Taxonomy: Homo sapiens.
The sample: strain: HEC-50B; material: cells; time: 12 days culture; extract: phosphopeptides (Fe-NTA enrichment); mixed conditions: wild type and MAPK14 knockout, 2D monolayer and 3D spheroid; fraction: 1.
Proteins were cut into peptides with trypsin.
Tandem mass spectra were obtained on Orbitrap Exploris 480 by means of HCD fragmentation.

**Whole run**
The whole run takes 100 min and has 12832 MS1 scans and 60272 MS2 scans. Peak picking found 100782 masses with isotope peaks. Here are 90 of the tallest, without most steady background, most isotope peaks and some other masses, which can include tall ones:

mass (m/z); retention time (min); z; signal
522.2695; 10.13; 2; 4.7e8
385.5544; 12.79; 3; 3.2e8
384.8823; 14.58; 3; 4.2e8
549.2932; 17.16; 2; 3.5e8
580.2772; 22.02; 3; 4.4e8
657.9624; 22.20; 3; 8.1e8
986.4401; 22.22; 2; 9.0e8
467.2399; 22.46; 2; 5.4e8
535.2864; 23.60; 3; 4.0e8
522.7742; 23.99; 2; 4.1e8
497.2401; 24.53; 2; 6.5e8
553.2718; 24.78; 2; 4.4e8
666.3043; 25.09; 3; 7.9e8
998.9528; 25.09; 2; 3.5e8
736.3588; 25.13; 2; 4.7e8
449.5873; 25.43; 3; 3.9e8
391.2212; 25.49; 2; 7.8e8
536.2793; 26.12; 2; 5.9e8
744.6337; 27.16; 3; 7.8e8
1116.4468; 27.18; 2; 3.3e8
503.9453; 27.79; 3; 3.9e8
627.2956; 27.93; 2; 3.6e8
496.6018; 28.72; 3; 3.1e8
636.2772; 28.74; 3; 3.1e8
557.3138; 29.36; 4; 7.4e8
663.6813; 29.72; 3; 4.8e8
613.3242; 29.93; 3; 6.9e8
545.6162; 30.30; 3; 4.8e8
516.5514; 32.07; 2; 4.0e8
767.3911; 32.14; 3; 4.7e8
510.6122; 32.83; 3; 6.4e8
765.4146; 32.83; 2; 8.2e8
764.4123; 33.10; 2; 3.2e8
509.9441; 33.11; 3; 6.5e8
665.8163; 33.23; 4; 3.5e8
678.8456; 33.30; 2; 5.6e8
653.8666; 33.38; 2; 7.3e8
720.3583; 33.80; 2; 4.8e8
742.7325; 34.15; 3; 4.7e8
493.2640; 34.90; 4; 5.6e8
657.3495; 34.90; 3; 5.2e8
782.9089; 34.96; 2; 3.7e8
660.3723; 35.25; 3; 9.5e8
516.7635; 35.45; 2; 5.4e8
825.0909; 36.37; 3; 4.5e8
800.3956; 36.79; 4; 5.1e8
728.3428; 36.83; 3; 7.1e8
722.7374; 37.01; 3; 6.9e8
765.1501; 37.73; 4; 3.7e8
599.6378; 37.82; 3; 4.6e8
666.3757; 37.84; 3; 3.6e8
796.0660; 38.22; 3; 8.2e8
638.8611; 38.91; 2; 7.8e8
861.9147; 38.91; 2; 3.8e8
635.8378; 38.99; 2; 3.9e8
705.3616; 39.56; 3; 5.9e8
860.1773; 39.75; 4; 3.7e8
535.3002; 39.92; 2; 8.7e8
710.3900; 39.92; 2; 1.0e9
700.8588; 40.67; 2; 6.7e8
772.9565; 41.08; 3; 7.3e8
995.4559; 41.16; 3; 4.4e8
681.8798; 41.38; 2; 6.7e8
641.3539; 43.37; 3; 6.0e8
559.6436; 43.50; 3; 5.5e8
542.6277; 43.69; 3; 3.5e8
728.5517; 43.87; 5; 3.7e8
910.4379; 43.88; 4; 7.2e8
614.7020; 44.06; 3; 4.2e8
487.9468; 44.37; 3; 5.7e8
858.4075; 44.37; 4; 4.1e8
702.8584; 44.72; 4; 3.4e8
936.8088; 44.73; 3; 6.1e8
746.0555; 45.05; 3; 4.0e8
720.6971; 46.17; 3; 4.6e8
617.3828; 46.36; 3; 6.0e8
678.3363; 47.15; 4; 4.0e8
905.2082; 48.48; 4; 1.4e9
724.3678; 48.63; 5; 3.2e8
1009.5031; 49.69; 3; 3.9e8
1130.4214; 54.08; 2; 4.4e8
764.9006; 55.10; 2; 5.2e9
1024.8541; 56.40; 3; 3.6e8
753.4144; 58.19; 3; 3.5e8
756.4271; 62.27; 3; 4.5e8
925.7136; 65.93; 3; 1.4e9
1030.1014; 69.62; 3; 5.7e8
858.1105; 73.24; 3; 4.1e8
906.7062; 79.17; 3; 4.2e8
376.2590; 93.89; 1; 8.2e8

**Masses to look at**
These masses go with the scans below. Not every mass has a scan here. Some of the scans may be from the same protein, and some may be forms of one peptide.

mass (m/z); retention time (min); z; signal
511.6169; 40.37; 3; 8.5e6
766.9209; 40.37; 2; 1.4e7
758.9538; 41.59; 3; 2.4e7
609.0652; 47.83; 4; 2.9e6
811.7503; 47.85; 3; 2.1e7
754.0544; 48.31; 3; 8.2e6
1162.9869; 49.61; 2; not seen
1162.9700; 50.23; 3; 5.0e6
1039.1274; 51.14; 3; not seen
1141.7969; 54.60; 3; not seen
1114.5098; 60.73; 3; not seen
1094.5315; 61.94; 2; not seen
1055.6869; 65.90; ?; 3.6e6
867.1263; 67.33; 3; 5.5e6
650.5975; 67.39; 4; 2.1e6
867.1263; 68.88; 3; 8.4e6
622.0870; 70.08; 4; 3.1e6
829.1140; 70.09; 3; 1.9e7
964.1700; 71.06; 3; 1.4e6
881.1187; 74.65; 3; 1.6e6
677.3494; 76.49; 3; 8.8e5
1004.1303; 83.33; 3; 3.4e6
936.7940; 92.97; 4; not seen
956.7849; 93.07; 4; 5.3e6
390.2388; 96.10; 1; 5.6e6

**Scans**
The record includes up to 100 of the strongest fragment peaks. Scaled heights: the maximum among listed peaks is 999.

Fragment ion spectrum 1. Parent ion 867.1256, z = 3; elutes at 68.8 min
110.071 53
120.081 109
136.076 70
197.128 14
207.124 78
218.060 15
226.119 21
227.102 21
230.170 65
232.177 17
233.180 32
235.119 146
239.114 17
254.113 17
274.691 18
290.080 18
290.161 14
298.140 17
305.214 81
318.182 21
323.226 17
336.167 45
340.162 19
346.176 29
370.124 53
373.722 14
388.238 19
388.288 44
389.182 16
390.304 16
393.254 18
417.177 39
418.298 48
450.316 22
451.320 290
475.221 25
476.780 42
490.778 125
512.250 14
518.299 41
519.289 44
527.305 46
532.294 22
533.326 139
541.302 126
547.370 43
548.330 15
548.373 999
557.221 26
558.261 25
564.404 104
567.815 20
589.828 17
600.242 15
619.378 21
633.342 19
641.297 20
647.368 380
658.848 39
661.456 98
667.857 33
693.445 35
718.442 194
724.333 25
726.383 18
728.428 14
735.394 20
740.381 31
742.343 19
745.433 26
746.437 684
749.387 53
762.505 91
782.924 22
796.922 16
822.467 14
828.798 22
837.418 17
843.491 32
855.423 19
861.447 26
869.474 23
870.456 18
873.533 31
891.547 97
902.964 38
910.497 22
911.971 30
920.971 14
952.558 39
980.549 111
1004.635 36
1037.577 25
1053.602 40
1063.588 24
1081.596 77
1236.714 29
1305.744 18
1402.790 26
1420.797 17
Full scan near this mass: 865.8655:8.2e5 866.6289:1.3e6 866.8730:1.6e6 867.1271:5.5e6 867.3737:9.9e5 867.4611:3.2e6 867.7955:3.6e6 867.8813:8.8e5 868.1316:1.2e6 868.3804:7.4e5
Assigned peaks: 110.071 Imm-H; 136.076 Imm-Y; 197.128 internal VP; 207.124 internal PH-CO; 235.119 internal PH; 239.114 internal HT; 274.691 y2++; 305.214 tag ion; 336.167 internal PHT; 390.304 a1; 418.298 b1; 451.320 y1; 490.778 b6++; 532.294 b7-H2O++; 533.326 b2; 541.302 b7++; 548.373 y2; 589.828 b8++; 619.378 a3; 633.342 b9++; 647.368 b3; 658.848 y8-H2O++; 661.456 y3; 667.857 y8++; 718.442 a4; 728.428 b4-H2O; 746.437 b4; 749.387 b11-H3PO4++; 762.505 y4; 843.491 b5; 861.447 precursor-NH3+++; 870.456 b13-H3PO4++; 873.533 y5-H2O; 891.547 y5; 920.971 b14-H3PO4++; 952.558 a6; 980.549 b6; 1004.635 y6; 1053.602 a7; 1063.588 b7-H2O; 1081.596 b7; 1236.714 y8-H3PO4; 1420.797 y10-H3PO4
Candidate sequences:
* [+304.2071]-LDNVPHTPSS[+79.9663]YIETLPK[+304.2071] | 0.65
* [+304.2071]-LDNVPHTPS[+79.9663]SYIETLPK[+304.2071] | 0.30
Source protein: Nucleosome assembly protein 1-like 4 (NAP1L4, Q99733)

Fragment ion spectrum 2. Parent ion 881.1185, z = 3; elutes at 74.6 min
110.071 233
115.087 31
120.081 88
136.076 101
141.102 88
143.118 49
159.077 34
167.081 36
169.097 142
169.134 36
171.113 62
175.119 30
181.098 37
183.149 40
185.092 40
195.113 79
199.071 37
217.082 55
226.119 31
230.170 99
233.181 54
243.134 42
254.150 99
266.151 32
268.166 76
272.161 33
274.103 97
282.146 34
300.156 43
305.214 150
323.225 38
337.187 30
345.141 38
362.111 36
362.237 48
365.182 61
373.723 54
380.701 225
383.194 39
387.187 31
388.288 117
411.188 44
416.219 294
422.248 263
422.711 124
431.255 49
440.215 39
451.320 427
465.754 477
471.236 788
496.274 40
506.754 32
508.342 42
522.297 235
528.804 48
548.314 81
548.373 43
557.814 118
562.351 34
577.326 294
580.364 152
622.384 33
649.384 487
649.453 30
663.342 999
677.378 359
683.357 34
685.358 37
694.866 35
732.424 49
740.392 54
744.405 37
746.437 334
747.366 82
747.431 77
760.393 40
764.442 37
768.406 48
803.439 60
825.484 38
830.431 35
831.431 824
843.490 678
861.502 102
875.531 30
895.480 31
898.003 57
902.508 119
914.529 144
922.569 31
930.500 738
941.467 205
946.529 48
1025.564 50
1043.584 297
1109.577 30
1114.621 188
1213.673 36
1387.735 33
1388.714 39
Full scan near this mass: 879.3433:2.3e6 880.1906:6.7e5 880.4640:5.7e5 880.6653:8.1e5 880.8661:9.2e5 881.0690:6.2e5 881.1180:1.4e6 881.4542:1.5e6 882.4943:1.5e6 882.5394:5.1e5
Assigned peaks: 141.102 internal PA-CO; 143.118 internal AV-CO; 159.077 internal AS; 169.097 internal PA; 171.113 internal AV; 195.113 internal PP; 199.071 internal SE-H2O; 217.082 internal SE; 243.134 internal LE; 254.150 internal LAS-H2O; 266.151 internal APP; 268.166 internal PAV; 272.161 internal LAS; 274.103 internal SEG; 282.146 internal EGL-H2O; 300.156 internal EGL; 305.214 tag ion; 345.141 internal ASEG; 362.111 internal PPS[+79.9663]; 362.237 b1; 365.182 y3-H2O++; 373.723 y4-H3PO4++; 383.194 internal DPAV; 387.187 internal SEGL; 422.248 y5-H3PO4++; 422.711 y4++; 451.320 y1; 471.236 y5++; 506.754 y6++; 548.314 b2; 562.351 y2-H2O; 580.364 y2; 649.384 y3-H3PO4; 663.342 b3; 746.437 y4-H3PO4; 747.366 y3; 760.393 b4; 803.439 a5; 831.431 b5; 843.490 y5-H3PO4; 902.508 a6; 914.529 y6-H3PO4; 930.500 b6; 941.467 y5; 1025.564 b7-H2O; 1043.584 b7; 1114.621 b8; 1213.673 y9-H3PO4
Candidate sequences:
* [+304.2071]-GWDPAVLASEGLEAPPS[+79.9663]EK[+304.2071] | 0.99
Source protein: Nestin (NES, P48681)

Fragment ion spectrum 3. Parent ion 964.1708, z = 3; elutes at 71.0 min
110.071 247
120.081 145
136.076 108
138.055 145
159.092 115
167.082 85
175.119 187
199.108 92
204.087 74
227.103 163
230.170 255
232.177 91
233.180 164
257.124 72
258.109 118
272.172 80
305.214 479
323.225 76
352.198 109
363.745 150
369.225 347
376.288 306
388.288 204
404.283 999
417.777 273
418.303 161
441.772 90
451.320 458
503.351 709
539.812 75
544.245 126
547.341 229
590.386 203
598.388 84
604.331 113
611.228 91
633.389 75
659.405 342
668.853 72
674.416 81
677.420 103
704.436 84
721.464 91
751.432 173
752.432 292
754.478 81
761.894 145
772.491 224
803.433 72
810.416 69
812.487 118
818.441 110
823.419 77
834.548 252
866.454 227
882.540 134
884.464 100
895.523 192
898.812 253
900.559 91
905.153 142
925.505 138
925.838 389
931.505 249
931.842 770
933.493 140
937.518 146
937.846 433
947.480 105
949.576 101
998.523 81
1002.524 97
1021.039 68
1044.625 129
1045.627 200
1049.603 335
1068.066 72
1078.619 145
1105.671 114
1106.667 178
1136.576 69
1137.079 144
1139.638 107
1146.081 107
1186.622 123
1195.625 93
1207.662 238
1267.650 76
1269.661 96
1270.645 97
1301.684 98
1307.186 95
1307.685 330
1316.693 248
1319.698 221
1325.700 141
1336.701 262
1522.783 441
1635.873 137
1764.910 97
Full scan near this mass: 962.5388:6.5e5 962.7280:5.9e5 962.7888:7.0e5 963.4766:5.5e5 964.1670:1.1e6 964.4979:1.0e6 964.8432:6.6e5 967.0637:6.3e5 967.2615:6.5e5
Assigned peaks: 159.092 Imm-W; 305.214 tag ion; 376.288 a1; 404.283 b1; 417.777 y4++; 451.320 y1; 503.351 b2; 539.812 y6++; 590.386 b3; 604.331 y7++; 659.405 b4-H3PO4; 668.853 y8++; 704.436 y3-NH3; 721.464 y3; 761.894 y9++; 772.491 b5-H3PO4; 818.441 y10++; 834.548 y4; 931.505 precursor-H3PO4+++; 931.842 precursor-H3PO4+++ 13C; 949.576 y5; 998.523 b6; 1078.619 y6; 1207.662 y7; 1336.701 y8; 1522.783 y9; 1635.873 y10; 1764.910 y11
Candidate sequences:
* [+304.2071]-VVSS[+79.9663]LQQEIWEEEDLNRK[+304.2071] | 0.98
Source protein: Nestin (NES, P48681)

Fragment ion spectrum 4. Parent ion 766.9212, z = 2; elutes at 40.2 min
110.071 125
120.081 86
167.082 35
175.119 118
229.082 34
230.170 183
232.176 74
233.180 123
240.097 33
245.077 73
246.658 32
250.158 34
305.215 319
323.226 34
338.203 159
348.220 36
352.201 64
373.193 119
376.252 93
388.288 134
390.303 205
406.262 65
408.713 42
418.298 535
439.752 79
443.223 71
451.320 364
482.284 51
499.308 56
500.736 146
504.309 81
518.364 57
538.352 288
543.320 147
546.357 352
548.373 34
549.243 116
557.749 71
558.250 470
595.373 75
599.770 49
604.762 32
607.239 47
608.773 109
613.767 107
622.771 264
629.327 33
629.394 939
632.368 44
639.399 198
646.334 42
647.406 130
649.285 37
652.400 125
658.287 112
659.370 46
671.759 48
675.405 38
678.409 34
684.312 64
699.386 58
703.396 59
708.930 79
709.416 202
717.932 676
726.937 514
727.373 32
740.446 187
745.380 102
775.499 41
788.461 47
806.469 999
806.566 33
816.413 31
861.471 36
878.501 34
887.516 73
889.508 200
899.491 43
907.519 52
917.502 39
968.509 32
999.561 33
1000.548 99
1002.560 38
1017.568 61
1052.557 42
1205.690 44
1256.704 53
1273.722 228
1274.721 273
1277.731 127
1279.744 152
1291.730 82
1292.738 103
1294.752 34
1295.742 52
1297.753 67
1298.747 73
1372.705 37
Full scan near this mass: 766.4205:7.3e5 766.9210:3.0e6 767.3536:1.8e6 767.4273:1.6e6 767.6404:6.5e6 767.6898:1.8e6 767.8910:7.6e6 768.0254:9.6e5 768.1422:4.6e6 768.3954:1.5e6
Assigned peaks: 305.215 tag ion; 390.303 a1; 418.298 b1; 451.320 y1; 518.364 a2; 538.352 y2; 546.357 b2; 595.373 y3; 629.394 b3-H3PO4; 652.400 y4; 709.416 y5; 717.932 precursor-H3PO4++; 727.373 b3; 788.461 y6-H2O; 806.469 y6; 889.508 y7-H3PO4; 1017.568 y8-H3PO4
Candidate sequences:
* [+304.2071]-LQT[+79.9663]PGGGSK[+304.2071] | 0.99
Source protein: Nestin (NES, P48681)

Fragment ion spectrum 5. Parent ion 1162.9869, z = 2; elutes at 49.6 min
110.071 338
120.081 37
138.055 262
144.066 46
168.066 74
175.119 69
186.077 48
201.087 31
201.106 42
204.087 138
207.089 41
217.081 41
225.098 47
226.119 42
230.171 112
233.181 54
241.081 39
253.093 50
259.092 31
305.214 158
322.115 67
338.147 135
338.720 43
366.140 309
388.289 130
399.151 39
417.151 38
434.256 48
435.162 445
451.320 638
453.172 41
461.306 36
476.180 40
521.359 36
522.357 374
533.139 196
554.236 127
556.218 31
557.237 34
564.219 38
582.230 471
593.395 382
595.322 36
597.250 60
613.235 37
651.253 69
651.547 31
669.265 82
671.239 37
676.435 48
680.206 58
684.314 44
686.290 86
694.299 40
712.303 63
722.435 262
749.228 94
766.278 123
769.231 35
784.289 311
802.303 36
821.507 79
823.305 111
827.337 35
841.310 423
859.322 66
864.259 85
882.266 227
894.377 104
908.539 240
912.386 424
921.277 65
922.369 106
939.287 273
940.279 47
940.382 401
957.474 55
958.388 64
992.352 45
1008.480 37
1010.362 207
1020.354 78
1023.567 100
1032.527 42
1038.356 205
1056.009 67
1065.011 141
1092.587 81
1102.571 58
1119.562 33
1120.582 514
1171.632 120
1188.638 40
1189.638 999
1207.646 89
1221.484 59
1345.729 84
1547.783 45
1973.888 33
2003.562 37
Assigned peaks: 110.071 Imm-H; 120.081 Imm-F; 201.087 a2; 225.098 internal DH-CO; 253.093 internal DH; 305.214 tag ion; 338.147 a3; 366.140 b3; 435.162 b4-H3PO4; 451.320 y1; 522.357 y2; 533.139 b4; 582.230 b5-H3PO4; 593.395 y3; 595.322 y9-H3PO4++; 669.265 b6-H3PO4; 680.206 b5; 722.435 y4; 749.228 b6-H2O; 784.289 b7-H3PO4; 821.507 y5; 841.310 b8-H3PO4; 864.259 b7-H2O; 882.266 b7; 908.539 y6; 921.277 b8-H2O; 939.287 b8; 940.382 b9-H3PO4; 1010.362 a9; 1020.354 b9-H2O; 1023.567 y7; 1038.356 b9; 1092.587 y8-H3PO4; 1189.638 y9-H3PO4; 1345.729 y11-H3PO4; 1547.783 y13-H3PO4
Candidate sequences:
* [+42.0106]-ADHS[+79.9663]FSDGVPS[+79.9663]DSVEAAK[+304.2071] | 0.99
Source protein: Nucleosome assembly protein 1-like 4 (NAP1L4, Q99733)

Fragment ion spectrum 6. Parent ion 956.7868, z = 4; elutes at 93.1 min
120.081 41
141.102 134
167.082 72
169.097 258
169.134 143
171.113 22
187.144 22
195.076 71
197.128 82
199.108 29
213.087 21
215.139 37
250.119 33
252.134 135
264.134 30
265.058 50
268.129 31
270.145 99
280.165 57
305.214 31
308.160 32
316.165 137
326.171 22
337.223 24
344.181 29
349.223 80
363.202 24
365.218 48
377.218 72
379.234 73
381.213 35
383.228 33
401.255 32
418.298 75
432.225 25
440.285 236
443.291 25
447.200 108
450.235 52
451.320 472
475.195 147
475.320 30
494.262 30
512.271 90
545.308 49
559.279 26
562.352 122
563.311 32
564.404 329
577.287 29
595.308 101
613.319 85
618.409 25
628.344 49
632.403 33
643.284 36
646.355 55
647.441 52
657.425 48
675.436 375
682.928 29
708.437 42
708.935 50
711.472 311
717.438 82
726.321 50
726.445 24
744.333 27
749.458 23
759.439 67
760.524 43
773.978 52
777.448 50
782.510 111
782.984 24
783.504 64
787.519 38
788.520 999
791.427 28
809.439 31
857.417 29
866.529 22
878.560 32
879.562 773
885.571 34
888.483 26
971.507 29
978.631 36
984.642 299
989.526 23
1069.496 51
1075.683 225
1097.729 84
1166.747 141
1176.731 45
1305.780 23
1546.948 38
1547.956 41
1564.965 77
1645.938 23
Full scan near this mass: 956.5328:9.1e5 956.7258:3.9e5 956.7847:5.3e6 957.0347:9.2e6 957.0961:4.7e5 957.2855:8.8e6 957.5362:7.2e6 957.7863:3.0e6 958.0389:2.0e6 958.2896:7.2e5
Assigned peaks: 120.081 Imm-F; 141.102 internal PA-CO; 169.097 internal PA; 169.134 internal PV-CO; 171.113 internal PT-CO; 187.144 internal TL-CO; 197.128 internal PV; 199.108 internal PT; 215.139 internal TL; 252.134 internal PAT-H2O; 265.058 internal S[+79.9663]P; 270.145 internal PAT; 305.214 tag ion; 316.165 internal PAF; 326.171 internal TLE-H2O; 344.181 internal TLE; 365.218 internal PVPA; 379.234 internal PLPA; 383.228 internal LPAT; 418.298 b1; 440.285 y5++; 451.320 y1; 475.195 internal LPS[+79.9663]P; 475.320 b2; 512.271 internal PATLE; 562.352 b3; 564.404 y2; 613.319 internal PATLET; 643.284 internal PS[+79.9663]PLPA; 647.441 a4; 657.425 b4-H2O; 675.436 b4; 711.472 y3; 760.524 a5; 782.510 y4; 788.520 b5; 879.562 y5; 885.571 b6; 978.631 y6; 984.642 b7; 1075.683 y7; 1097.729 b8; 1166.747 b9-H3PO4; 1176.731 y8; 1305.780 y9; 1564.965 b13-H3PO4
Candidate sequences:
* [+304.2071]-LGSLLPVLS[+79.9663]PTSLPS[+79.9663]PLPATLETPVPAFLK[+304.2071] | 0.85
* [+304.2071]-LGSLLPVLS[+79.9663]PTSLPSPLPAT[+79.9663]LETPVPAFLK[+304.2071] | 0.10
Source protein: Nestin (NES, P48681)

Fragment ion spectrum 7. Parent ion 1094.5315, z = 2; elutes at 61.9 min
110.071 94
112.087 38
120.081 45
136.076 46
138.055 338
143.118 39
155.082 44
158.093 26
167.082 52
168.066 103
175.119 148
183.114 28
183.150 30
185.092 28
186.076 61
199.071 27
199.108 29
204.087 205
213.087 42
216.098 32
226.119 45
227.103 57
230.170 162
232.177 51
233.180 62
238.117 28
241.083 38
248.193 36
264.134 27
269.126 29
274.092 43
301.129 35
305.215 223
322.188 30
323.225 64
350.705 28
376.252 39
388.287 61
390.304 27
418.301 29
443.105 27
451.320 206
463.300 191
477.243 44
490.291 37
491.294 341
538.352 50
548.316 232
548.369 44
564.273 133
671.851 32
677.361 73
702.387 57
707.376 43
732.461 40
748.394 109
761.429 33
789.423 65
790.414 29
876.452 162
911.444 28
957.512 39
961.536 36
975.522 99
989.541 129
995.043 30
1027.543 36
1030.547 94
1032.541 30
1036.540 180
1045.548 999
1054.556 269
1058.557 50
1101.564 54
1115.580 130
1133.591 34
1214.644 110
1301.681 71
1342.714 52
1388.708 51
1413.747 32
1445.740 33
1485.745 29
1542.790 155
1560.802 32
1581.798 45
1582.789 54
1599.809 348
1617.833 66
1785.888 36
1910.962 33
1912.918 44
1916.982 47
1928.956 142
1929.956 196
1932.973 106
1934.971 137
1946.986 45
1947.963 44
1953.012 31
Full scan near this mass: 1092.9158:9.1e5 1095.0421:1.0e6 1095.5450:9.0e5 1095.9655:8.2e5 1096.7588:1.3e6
Assigned peaks: 112.087 Imm-R-NH3; 155.082 internal GP; 158.093 y1-NH3; 175.119 y1; 216.098 internal SQ; 305.215 tag ion; 463.300 a1; 477.243 y4; 491.294 b1; 548.316 b2; 564.273 y5; 677.361 y6; 702.387 b4; 748.394 y7; 761.429 a5; 789.423 b5; 876.452 b6; 957.512 b7-H2O; 975.522 b7; 989.541 y9; 1032.541 b8; 1045.548 precursor-H3PO4++; 1058.557 y10-H3PO4; 1101.564 b9-H3PO4; 1115.580 y11-H3PO4; 1214.644 b10-H3PO4; 1301.681 y13-H3PO4; 1342.714 b11-H3PO4; 1388.708 y14-H3PO4; 1413.747 b12-H3PO4; 1445.740 y15-H3PO4; 1542.790 y16-H3PO4; 1599.809 y17-H3PO4
Candidate sequences:
* [+304.2071]-WGPGSSVGS[+79.9663]LQALSSSQR | 0.90
Source protein: Nestin (NES, P48681)

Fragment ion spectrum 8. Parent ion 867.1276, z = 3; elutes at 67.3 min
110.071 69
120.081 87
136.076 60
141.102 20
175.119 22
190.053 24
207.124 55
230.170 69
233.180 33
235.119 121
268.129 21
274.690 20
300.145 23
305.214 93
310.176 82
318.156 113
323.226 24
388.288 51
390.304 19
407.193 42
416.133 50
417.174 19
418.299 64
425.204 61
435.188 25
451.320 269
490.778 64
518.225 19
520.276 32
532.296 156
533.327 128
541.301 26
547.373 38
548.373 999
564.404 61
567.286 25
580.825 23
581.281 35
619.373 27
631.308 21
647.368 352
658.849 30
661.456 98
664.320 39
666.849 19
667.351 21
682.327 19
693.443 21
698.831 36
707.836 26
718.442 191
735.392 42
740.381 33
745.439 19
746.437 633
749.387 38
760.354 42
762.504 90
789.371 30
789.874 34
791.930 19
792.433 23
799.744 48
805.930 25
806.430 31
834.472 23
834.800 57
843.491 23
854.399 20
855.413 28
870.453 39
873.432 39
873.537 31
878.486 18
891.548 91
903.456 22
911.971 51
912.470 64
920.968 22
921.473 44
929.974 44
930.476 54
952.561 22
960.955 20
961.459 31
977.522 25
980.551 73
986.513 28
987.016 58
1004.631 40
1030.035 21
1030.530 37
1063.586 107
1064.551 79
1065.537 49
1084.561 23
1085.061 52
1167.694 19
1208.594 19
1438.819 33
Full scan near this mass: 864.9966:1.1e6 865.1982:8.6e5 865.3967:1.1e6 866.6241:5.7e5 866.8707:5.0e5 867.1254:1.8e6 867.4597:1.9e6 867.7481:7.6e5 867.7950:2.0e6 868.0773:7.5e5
Assigned peaks: 110.071 Imm-H; 136.076 Imm-Y; 207.124 internal PH-CO; 235.119 internal PH; 274.690 y2++; 305.214 tag ion; 390.304 a1; 416.133 internal PHT[+79.9663]; 418.299 b1; 435.188 internal PSSY; 451.320 y1; 490.778 b6++; 532.296 b7-H3PO4++; 533.327 b2; 548.373 y2; 580.825 b8-H3PO4++; 581.281 b7++; 619.373 a3; 647.368 b3; 661.456 y3; 664.320 b9-H2O++; 707.836 b10-H2O++; 718.442 a4; 746.437 b4; 749.387 b11-H3PO4++; 762.504 y4; 789.371 b11-H2O++; 789.874 b11-H2O++ 13C; 805.930 b12-H3PO4++; 806.430 b12-H3PO4++ 13C; 834.472 precursor-H3PO4+++; 834.800 precursor-H3PO4+++ 13C; 843.491 b5; 870.453 b13-H3PO4++; 873.537 y5-H2O; 878.486 y13-H3PO4++; 891.548 y5; 920.968 b14-H3PO4++; 921.473 b14-H3PO4++ 13C; 960.955 b14-H2O++; 961.459 b14-H2O++ 13C; 977.522 b15-H3PO4++; 980.551 b6; 1004.631 y6; 1063.586 b7-H3PO4; 1167.694 y7; 1438.819 y10
Candidate sequences:
* [+304.2071]-LDNVPHT[+79.9663]PSSYIETLPK[+304.2071] | 0.99
Source protein: Nucleosome assembly protein 1-like 4 (NAP1L4, Q99733)

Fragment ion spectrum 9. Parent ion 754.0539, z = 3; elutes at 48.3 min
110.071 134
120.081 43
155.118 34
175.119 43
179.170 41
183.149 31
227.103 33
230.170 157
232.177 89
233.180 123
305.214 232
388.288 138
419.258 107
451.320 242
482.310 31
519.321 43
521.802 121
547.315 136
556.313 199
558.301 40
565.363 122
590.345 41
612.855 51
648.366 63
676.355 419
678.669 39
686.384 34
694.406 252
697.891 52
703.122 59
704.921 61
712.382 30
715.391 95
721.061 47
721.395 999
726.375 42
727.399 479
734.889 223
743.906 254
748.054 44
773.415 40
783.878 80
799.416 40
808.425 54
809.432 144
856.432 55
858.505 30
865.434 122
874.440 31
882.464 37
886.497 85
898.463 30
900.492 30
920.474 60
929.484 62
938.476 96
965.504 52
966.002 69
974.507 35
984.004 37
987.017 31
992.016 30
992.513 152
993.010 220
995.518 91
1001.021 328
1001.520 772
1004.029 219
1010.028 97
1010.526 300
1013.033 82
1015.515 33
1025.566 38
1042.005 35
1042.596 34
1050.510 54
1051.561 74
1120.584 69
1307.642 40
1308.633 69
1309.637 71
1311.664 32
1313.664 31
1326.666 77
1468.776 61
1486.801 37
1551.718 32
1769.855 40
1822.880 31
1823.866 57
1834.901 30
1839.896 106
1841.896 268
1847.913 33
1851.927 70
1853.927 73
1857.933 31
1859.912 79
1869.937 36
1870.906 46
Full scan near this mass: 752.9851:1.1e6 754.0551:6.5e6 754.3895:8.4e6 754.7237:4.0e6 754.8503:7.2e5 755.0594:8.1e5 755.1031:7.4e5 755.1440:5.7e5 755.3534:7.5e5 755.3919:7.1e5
Assigned peaks: 227.103 internal EP; 305.214 tag ion; 419.258 b1; 451.320 y1; 519.321 a2; 521.802 b6++; 547.315 b2; 556.313 b7-H3PO4++; 565.363 y2; 612.855 b8-H3PO4++; 648.366 a3; 676.355 b3; 694.406 y3; 721.395 precursor-H3PO4+++; 734.889 b10-H3PO4++; 748.054 precursor-H2O+++; 773.415 b4; 783.878 b10++; 799.416 b11-H3PO4++; 809.432 y4; 856.432 b12-H3PO4++; 858.505 a5; 886.497 b5; 938.476 y5; 1025.566 b6-NH3; 1042.596 b6; 1051.561 y6; 1120.584 y7-H3PO4; 1468.776 b10-H3PO4; 1841.896 y12
Candidate sequences:
* [+304.2071]-NQEPLRS[+79.9663]LEDENK[+304.2071] | 0.99
Source protein: Nestin (NES, P48681)

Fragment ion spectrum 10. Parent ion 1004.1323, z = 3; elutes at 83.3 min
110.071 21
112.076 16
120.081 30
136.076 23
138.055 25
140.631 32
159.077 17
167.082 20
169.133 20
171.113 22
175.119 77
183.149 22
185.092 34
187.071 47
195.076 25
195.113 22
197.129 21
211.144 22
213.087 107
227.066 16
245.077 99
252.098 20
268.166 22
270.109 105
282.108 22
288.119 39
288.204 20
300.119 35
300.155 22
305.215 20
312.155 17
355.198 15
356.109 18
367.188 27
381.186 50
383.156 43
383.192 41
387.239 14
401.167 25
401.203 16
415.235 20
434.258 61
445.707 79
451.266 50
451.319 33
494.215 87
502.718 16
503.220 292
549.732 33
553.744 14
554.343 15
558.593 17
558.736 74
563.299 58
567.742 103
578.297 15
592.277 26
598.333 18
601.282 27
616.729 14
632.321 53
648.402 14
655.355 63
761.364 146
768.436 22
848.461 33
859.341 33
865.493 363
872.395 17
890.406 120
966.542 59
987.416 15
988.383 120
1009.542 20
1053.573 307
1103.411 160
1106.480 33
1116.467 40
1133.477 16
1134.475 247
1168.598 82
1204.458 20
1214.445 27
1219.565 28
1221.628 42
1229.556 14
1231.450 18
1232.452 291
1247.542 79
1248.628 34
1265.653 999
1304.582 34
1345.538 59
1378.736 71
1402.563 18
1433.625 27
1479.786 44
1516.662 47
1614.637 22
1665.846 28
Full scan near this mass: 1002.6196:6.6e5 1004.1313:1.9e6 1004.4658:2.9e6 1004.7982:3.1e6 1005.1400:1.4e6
Assigned peaks: 120.081 Imm-F; 136.076 Imm-Y; 159.077 internal GE-CO; 171.113 internal LG; 175.119 y1; 183.149 internal LP-CO; 185.092 internal PD-CO; 187.071 internal GE; 211.144 internal LP; 213.087 internal PD; 227.066 internal ED-H2O; 245.077 internal ED; 268.166 internal PLG; 270.109 internal GET-H2O; 282.108 internal PDS-H2O; 288.119 internal GET; 288.204 y2; 300.119 internal PDS; 300.155 internal ELG; 305.215 tag ion; 401.167 internal PDST; 401.203 internal LGET; 415.235 internal PLGF; 434.258 b1; 451.266 y3; 563.299 b2; 578.297 internal PLGFY; 598.333 y4; 632.321 b3-H3PO4; 655.355 y5; 761.364 b4-H3PO4; 768.436 y6; 848.461 y7-NH3; 859.341 b4; 865.493 y7; 890.406 b5-H3PO4; 966.542 y8; 988.383 b5; 1053.573 y9; 1103.411 b6; 1134.475 b7-H3PO4; 1168.598 y10; 1204.458 a7; 1214.445 b7-H2O; 1232.452 b7; 1248.628 y11-NH3; 1265.653 y11; 1304.582 b9-H3PO4; 1345.538 b8; 1378.736 y12; 1402.563 b9; 1433.625 b10-H3PO4; 1479.786 y13; 1614.637 b11-H2O; 1665.846 y15
Candidate sequences:
* [+304.2071]-EES[+79.9663]EEDELGETLPDSTPLGFYLR | 0.99
Source protein: Nestin (NES, P48681)

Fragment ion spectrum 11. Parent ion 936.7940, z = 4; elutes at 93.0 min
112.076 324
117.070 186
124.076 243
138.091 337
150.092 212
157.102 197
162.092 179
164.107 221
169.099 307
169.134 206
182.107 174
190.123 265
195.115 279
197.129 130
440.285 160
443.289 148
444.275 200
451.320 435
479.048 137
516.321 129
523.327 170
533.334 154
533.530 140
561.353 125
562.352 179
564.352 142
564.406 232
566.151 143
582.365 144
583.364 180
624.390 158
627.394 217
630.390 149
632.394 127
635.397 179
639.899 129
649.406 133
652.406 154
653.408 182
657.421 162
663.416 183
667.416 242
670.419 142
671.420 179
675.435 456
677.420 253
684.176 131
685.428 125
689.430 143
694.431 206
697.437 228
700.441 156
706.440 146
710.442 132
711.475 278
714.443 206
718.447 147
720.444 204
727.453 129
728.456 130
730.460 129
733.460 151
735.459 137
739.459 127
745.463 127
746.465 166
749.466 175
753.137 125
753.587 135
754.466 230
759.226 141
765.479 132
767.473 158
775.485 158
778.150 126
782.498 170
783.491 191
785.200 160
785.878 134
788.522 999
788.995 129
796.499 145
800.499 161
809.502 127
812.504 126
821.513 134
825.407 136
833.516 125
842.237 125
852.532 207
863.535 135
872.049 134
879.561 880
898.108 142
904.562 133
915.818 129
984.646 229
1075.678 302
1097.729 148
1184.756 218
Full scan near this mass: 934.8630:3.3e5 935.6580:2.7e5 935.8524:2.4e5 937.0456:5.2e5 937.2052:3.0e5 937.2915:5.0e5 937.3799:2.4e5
Assigned peaks: 440.285 y5++; 451.320 y1; 562.352 b3; 564.406 y2; 657.421 b4-H2O; 675.435 b4; 711.475 y3; 765.479 y4-NH3; 782.498 y4; 788.522 b5; 879.561 y5; 984.646 b7; 1075.678 y7; 1097.729 b8; 1184.756 b9
Candidate sequences:
* [+304.2071]-LGSLLPVLSPTSLPS[+79.9663]PLPATLETPVPAFLK[+304.2071] | 0.40
* [+304.2071]-LGSLLPVLSPTSLPSPLPATLET[+79.9663]PVPAFLK[+304.2071] | 0.25
* [+304.2071]-LGSLLPVLSPTS[+79.9663]LPSPLPATLETPVPAFLK[+304.2071] | 0.10
* [+304.2071]-LGSLLPVLSPTSLPSPLPAT[+79.9663]LETPVPAFLK[+304.2071] | 0.05
* anything else | 0.20
Source protein: Nestin (NES, P48681), if the peptide is right

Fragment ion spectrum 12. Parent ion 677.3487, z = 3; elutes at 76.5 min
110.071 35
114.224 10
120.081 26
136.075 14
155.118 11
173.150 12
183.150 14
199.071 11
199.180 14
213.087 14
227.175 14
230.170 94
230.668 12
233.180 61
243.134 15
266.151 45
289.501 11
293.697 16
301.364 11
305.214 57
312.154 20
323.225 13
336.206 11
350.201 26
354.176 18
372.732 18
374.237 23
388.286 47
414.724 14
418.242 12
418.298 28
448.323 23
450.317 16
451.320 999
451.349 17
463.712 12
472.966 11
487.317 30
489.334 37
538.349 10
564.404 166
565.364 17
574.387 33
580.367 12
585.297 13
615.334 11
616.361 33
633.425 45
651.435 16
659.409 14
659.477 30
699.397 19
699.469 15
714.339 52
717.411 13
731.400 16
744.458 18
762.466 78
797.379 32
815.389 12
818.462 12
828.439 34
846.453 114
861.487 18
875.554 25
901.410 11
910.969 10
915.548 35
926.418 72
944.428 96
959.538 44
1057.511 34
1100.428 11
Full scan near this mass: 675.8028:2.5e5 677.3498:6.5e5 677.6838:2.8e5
Assigned peaks: 199.180 internal IL-CO; 227.175 internal IL; 243.134 internal LE; 305.214 tag ion; 451.320 y1; 487.317 b2-H3PO4; 564.404 y2; 585.297 b2; 616.361 b3-H3PO4; 633.425 y3-H3PO4; 714.339 b3; 717.411 b4-H3PO4; 731.400 y3; 762.466 y4-H3PO4; 797.379 b4-H2O; 815.389 b4; 846.453 b5-H3PO4; 875.554 y5-H3PO4; 926.418 b5-H2O; 944.428 b5; 959.538 b6-H3PO4; 1057.511 b6
Candidate sequences:
* [+304.2071]-S[+79.9663]LETEILES[+79.9663]LK[+304.2071] | 0.99
Source protein: Nestin (NES, P48681)

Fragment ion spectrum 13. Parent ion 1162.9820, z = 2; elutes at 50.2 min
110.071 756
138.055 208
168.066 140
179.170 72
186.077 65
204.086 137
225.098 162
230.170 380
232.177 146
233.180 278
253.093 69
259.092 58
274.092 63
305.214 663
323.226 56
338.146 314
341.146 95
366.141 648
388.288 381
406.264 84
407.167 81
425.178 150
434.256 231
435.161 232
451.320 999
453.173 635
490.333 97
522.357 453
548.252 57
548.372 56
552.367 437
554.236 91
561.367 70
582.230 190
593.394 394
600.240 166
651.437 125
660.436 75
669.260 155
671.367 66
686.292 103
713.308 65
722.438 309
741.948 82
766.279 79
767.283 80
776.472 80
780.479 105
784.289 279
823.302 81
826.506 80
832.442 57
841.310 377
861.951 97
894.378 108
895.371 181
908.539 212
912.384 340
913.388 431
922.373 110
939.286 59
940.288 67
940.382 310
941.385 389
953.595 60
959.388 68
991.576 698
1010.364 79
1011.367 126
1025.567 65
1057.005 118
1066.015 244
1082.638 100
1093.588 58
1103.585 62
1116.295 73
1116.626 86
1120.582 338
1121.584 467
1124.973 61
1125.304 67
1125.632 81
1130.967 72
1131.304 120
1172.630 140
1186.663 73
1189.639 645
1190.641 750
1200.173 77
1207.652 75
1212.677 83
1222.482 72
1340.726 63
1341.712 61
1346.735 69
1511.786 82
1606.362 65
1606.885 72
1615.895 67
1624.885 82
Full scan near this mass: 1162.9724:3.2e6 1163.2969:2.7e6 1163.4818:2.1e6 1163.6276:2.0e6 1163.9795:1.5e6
Same precursor as scan 5. A modification may sit on another residue here, which would move the fragments between the two sites. Shared peaks include that scan's b3, b8, y1, y2, y3, y4 and y6.
Assigned peaks: 110.071 Imm-H; 305.214 tag ion; 338.146 a3; 366.141 b3; 425.178 a4; 435.161 b4-H2O; 451.320 y1; 453.173 b4; 522.357 y2; 582.230 b5-H2O; 593.394 y3; 600.240 b5; 669.260 b6-H3PO4; 722.438 y4; 784.289 b7-H3PO4; 841.310 b8-H3PO4; 908.539 y6; 939.286 b8; 940.288 b8 13C; 940.382 b9-H3PO4; 1189.639 y9-H3PO4; 1190.641 y9-H3PO4 13C
Candidate sequences:
* [+42.0106]-ADHSFS[+79.9663]DGVPS[+79.9663]DSVEAAK[+304.2071] | 0.98
Source protein: Nucleosome assembly protein 1-like 4 (NAP1L4, Q99733)

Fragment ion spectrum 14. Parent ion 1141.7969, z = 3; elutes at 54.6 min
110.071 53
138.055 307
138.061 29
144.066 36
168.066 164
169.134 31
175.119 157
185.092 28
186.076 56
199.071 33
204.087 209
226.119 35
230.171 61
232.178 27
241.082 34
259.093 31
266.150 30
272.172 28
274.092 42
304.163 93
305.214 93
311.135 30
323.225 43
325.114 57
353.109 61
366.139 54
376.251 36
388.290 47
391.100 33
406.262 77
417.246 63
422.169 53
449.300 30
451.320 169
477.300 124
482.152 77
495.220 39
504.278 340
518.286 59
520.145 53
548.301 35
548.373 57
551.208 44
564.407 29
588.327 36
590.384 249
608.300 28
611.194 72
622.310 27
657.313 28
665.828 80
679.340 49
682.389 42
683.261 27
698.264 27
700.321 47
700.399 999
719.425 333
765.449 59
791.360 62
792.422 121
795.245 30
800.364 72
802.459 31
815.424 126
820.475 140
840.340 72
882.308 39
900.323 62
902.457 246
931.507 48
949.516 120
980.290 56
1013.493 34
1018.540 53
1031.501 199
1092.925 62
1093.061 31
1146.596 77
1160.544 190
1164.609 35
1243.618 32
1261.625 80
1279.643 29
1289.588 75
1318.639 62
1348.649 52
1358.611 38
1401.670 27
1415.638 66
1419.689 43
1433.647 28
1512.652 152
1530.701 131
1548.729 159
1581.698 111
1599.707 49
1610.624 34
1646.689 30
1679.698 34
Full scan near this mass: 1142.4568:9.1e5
Assigned peaks: 175.119 y1; 241.082 internal EE-H2O; 259.093 internal EE; 304.163 y2; 305.214 tag ion; 406.262 b1; 417.246 y3; 449.300 a2; 477.300 b2; 504.278 y4; 590.384 b3; 682.389 y6-H2O; 700.399 y6; 719.425 b4; 802.459 b5-H2O; 815.424 y7; 820.475 b5; 840.340 y15-H3PO4++; 902.457 y8; 931.507 b6-H2O; 949.516 b6; 1013.493 y9-H2O; 1018.540 b7-H2O; 1031.501 y9; 1146.596 b8-H2O; 1160.544 y10; 1164.609 b8; 1261.625 b9-H2O; 1279.643 b9; 1289.588 y11; 1348.649 b10-H3PO4; 1358.611 y12-H3PO4; 1415.638 y13-H3PO4; 1419.689 b11-H3PO4; 1548.729 b12-H3PO4
Candidate sequences:
* [+304.2071]-TALETESQDS[+79.9663]AEPS[+79.9663]GS[+79.9663]EEESDPVSLER | 0.90
* [+304.2071]-TALETES[+79.9663]QDSAEPS[+79.9663]GS[+79.9663]EEESDPVSLER | 0.10
Source protein: Nestin (NES, P48681)

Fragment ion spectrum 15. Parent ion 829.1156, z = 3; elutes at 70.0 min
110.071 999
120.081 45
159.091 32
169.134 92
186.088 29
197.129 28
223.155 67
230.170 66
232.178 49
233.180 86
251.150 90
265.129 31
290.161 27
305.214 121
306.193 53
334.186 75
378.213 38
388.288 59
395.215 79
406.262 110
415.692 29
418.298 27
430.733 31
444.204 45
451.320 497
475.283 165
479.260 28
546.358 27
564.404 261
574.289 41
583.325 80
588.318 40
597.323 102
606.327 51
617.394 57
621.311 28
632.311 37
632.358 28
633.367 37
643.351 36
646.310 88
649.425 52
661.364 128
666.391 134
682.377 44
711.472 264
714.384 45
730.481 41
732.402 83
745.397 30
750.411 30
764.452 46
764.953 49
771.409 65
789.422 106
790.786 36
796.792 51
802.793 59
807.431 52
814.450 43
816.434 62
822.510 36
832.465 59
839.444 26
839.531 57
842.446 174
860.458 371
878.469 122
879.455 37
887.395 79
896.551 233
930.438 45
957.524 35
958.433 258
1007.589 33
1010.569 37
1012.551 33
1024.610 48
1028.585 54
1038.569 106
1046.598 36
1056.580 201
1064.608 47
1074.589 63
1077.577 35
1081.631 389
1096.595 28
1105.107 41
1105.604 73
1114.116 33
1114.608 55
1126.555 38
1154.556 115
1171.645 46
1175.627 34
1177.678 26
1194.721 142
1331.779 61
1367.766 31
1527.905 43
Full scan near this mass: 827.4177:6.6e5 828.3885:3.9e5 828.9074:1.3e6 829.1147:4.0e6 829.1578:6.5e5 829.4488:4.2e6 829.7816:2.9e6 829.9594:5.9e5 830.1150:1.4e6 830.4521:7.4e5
Assigned peaks: 110.071 Imm-H; 120.081 Imm-F; 159.091 Imm-W; 169.134 internal PV-CO; 186.088 internal GQ; 197.129 internal PV; 223.155 internal HL-CO; 251.150 internal HL; 305.214 tag ion; 334.186 internal PVH; 406.262 b1; 451.320 y1; 475.283 b2-H3PO4; 564.404 y2; 597.323 b9-H3PO4++; 646.310 b9++; 661.364 b3-H3PO4; 666.391 y9++; 682.377 b11-H3PO4++; 711.472 y3; 732.402 b4-H3PO4; 764.452 y11++; 764.953 y11++ 13C; 789.422 b5-H3PO4; 822.510 y4-NH3; 839.531 y4; 860.458 b6-H3PO4; 887.395 b5; 896.551 y5; 930.438 a6; 958.433 b6; 1007.589 y6-NH3; 1024.610 y6; 1056.580 b8-H3PO4; 1064.608 y7-NH3; 1081.631 y7; 1126.555 a8; 1154.556 b8; 1177.678 y8-NH3; 1194.721 y8; 1331.779 y9; 1527.905 y11
Candidate sequences:
* [+304.2071]-TS[+79.9663]WAGAPVHLGQGQFLK[+304.2071] | 0.95
Source protein: Nestin (NES, P48681)

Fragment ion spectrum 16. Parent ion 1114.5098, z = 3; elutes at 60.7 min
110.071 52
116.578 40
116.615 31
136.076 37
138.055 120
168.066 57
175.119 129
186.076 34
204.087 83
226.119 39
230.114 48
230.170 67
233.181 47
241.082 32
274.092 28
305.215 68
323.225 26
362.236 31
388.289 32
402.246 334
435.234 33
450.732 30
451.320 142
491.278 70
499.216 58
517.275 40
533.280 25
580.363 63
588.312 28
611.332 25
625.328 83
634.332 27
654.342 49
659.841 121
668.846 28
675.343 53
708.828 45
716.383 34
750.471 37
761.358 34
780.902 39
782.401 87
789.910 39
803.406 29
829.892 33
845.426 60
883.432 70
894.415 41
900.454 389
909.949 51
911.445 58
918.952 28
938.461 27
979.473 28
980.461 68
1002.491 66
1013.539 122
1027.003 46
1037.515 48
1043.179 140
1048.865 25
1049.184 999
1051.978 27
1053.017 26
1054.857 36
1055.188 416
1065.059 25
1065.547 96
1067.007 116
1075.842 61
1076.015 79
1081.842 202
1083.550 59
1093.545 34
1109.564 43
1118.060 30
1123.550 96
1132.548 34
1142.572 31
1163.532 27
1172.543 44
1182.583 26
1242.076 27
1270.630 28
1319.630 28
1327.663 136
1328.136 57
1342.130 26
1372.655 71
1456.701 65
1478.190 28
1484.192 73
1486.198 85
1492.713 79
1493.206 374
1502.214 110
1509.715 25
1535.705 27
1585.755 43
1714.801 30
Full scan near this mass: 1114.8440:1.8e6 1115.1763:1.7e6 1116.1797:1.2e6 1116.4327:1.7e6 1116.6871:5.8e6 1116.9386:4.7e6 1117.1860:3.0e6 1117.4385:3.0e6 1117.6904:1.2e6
Assigned peaks: 136.076 Imm-Y; 175.119 y1; 305.215 tag ion; 362.236 b1; 402.246 y3; 450.732 y8++; 491.278 b2; 499.216 internal PQSAD; 517.275 y4; 588.312 y5; 625.328 b8-H3PO4++; 654.342 b3; 675.343 y6; 708.828 b9-H3PO4++; 782.401 b4; 803.406 y7; 829.892 b11-H3PO4++; 883.432 y8-NH3; 894.415 b5-NH3; 900.454 y8; 911.445 b5; 980.461 b6-H3PO4; 1013.539 y9; 1027.003 y18-H3PO4++; 1081.842 precursor-H3PO4+++; 1083.550 y19-H3PO4++; 1093.545 b7-H3PO4; 1142.572 y10; 1172.543 b17-H3PO4++; 1270.630 y11; 1327.663 y12; 1456.701 y13; 1585.755 y14; 1714.801 y15
Candidate sequences:
* [+304.2071]-GEYQES[+79.9663]LRS[+79.9663]LEEEGQELPQSADVQR | 0.90
Source protein: Nestin (NES, P48681)

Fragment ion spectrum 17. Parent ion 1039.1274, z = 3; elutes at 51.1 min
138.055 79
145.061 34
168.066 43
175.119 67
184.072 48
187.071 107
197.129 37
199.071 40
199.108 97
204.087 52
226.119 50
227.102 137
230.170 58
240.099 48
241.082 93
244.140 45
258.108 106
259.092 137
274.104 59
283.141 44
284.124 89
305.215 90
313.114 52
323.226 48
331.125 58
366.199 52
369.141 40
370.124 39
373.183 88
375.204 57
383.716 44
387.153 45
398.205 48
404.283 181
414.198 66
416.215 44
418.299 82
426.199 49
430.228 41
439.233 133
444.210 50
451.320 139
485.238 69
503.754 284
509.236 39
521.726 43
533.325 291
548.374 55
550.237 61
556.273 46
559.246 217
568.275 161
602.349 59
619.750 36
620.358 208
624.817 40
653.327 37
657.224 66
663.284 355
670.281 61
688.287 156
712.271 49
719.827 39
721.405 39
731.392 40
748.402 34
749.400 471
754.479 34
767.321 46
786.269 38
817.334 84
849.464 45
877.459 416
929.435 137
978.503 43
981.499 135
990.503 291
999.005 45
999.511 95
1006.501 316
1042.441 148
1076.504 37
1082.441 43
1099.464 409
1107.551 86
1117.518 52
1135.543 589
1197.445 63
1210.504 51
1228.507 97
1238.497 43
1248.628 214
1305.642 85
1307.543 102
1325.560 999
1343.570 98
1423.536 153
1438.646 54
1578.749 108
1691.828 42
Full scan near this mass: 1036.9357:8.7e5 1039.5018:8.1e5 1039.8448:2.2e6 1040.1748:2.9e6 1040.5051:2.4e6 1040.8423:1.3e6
Assigned peaks: 145.061 internal GS; 175.119 y1; 187.071 internal GE; 199.108 internal PE-CO; 226.119 internal PQ; 227.102 internal PE; 240.099 internal EQ-H2O; 241.082 internal EE-H2O; 244.140 y2-H3PO4; 258.108 internal EQ; 259.092 internal EE; 274.104 internal SGE; 283.141 internal GPQ; 284.124 internal PEG; 305.215 tag ion; 331.125 internal GSGE; 369.141 internal EQE-H2O; 373.183 y3-H3PO4; 387.153 internal EQE; 404.283 b1; 509.236 internal PEGPQ; 521.726 y9-H3PO4++; 533.325 b2; 550.237 y10-H3PO4++; 559.246 y5-H3PO4; 602.349 b3-H2O; 620.358 b3; 657.224 y5; 663.284 y12-H3PO4++; 688.287 y6-H3PO4; 712.271 y12++; 719.827 y13-H3PO4++; 721.405 a4; 731.392 b4-H2O; 749.400 b4; 786.269 y6; 817.334 y7-H3PO4; 849.464 a5; 877.459 b5; 978.503 a6; 1006.501 b6; 1042.441 y9-H3PO4; 1099.464 y10-H3PO4; 1107.551 a7; 1135.543 b7; 1197.445 y10; 1228.507 y11-H3PO4; 1248.628 b8; 1305.642 b9; 1325.560 y12-H3PO4; 1423.536 y12; 1438.646 y13-H3PO4; 1578.749 b12; 1691.828 b13
Candidate sequences:
* [+304.2071]-VESEQEELGSGEIPEGPQEEGEES[+79.9663]R isolated at M+1 | 0.99
Source protein: Nestin (NES, P48681)

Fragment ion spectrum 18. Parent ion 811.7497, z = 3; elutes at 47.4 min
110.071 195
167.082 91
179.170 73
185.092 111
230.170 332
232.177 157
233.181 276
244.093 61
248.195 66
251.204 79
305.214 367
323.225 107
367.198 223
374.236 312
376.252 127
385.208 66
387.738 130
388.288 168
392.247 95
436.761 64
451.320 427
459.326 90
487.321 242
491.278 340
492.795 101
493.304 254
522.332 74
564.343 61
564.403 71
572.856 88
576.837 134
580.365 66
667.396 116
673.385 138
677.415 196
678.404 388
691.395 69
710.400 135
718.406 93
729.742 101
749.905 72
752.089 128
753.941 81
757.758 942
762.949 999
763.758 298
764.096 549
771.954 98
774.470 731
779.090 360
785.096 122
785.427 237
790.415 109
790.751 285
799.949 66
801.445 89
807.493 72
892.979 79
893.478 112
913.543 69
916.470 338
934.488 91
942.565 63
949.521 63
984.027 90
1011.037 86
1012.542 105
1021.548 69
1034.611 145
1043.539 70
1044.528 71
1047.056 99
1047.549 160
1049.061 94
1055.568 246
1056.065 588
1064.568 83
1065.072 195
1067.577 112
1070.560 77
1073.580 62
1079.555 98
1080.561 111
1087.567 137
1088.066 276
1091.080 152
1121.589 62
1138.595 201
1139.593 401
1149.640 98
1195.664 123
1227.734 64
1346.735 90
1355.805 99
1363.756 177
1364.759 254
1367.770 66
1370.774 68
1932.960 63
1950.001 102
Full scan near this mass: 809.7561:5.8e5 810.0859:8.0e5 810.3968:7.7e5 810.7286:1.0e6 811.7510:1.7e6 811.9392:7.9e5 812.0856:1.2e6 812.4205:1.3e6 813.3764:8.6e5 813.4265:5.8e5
Assigned peaks: 305.214 tag ion; 387.738 y4++; 451.320 y1; 487.321 b2-H3PO4; 522.332 y6++; 564.343 y7-NH3++; 572.856 y7++; 580.365 y2; 673.385 b4-H3PO4; 677.415 y3; 678.404 y9-CH4SO++; 710.400 y9++; 774.470 y4; 779.090 precursor-H3PO4+++; 790.415 precursor-CH4SO+++; 790.751 precursor-CH4SO+++ 13C; 801.445 b5-H3PO4; 913.543 y5-NH3; 916.470 b6-H3PO4; 1044.528 b7-H3PO4; 1227.734 y8-CH4SO; 1355.805 y9-CH4SO
Candidate sequences:
* [+304.2071]-S[+79.9663]LGEQDQM[+15.9949]TLRPPEK[+304.2071] | 0.99
Source protein: Nestin (NES, P48681)

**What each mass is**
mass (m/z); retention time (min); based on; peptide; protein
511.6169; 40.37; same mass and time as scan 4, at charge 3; [+304.2071]-LQT[+79.9663]PGGGSK[+304.2071]; NES
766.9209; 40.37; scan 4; [+304.2071]-LQT[+79.9663]PGGGSK[+304.2071]; NES
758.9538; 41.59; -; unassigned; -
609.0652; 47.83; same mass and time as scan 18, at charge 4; [+304.2071]-S[+79.9663]LGEQDQM[+15.9949]TLRPPEK[+304.2071]; NES
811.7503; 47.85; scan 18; [+304.2071]-S[+79.9663]LGEQDQM[+15.9949]TLRPPEK[+304.2071]; NES
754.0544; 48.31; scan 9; [+304.2071]-NQEPLRS[+79.9663]LEDENK[+304.2071]; NES
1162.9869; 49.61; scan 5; [+42.0106]-ADHS[+79.9663]FSDGVPS[+79.9663]DSVEAAK[+304.2071]; NAP1L4
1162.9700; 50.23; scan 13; [+42.0106]-ADHSFS[+79.9663]DGVPS[+79.9663]DSVEAAK[+304.2071]; NAP1L4
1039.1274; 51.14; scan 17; [+304.2071]-VESEQEELGSGEIPEGPQEEGEES[+79.9663]R isolated at M+1; NES
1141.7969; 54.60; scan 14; [+304.2071]-TALETESQDS[+79.9663]AEPS[+79.9663]GS[+79.9663]EEESDPVSLER (site uncertain); NES
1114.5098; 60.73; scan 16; [+304.2071]-GEYQES[+79.9663]LRS[+79.9663]LEEEGQELPQSADVQR; NES
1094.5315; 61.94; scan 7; [+304.2071]-WGPGSSVGS[+79.9663]LQALSSSQR; NES
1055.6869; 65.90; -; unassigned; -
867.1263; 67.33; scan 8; [+304.2071]-LDNVPHT[+79.9663]PSSYIETLPK[+304.2071]; NAP1L4
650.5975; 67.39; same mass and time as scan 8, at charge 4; [+304.2071]-LDNVPHT[+79.9663]PSSYIETLPK[+304.2071]; NAP1L4
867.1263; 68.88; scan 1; [+304.2071]-LDNVPHTPSS[+79.9663]YIETLPK[+304.2071] (site uncertain); NAP1L4
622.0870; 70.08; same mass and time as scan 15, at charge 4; [+304.2071]-TS[+79.9663]WAGAPVHLGQGQFLK[+304.2071]; NES
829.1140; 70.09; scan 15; [+304.2071]-TS[+79.9663]WAGAPVHLGQGQFLK[+304.2071]; NES
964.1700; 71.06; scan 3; [+304.2071]-VVSS[+79.9663]LQQEIWEEEDLNRK[+304.2071]; NES
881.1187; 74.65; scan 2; [+304.2071]-GWDPAVLASEGLEAPPS[+79.9663]EK[+304.2071]; NES
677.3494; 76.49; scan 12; [+304.2071]-S[+79.9663]LETEILES[+79.9663]LK[+304.2071]; NES
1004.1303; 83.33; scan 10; [+304.2071]-EES[+79.9663]EEDELGETLPDSTPLGFYLR; NES
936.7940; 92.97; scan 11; [+304.2071]-LGSLLPVLSPTSLPS[+79.9663]PLPATLETPVPAFLK[+304.2071] (only a guess); NES, if the peptide is right
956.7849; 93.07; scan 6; [+304.2071]-LGSLLPVLS[+79.9663]PTSLPS[+79.9663]PLPATLETPVPAFLK[+304.2071] (site uncertain); NES
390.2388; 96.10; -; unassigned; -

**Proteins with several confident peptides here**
- Scans 1, 5, 8 and 13: 2 peptides of Nucleosome assembly protein 1-like 4 (NAP1L4, Q99733). These scans cover residues 2-19 and 45-61 of its 375 residues.
- Scans 2, 3, 4, 6, 7, 9, 10, 12, 14, 15, 16, 17 and 18: 13 peptides of Nestin (NES, P48681). These scans cover residues 313-321, 344-373, 515-532, 696-708, 768-782, 820-830, 926-950, 1259-1306, 1331-1349, 1437-1454, 1483-1509 and 1589-1605 of its 1621 residues. Scan 11 may belong here too.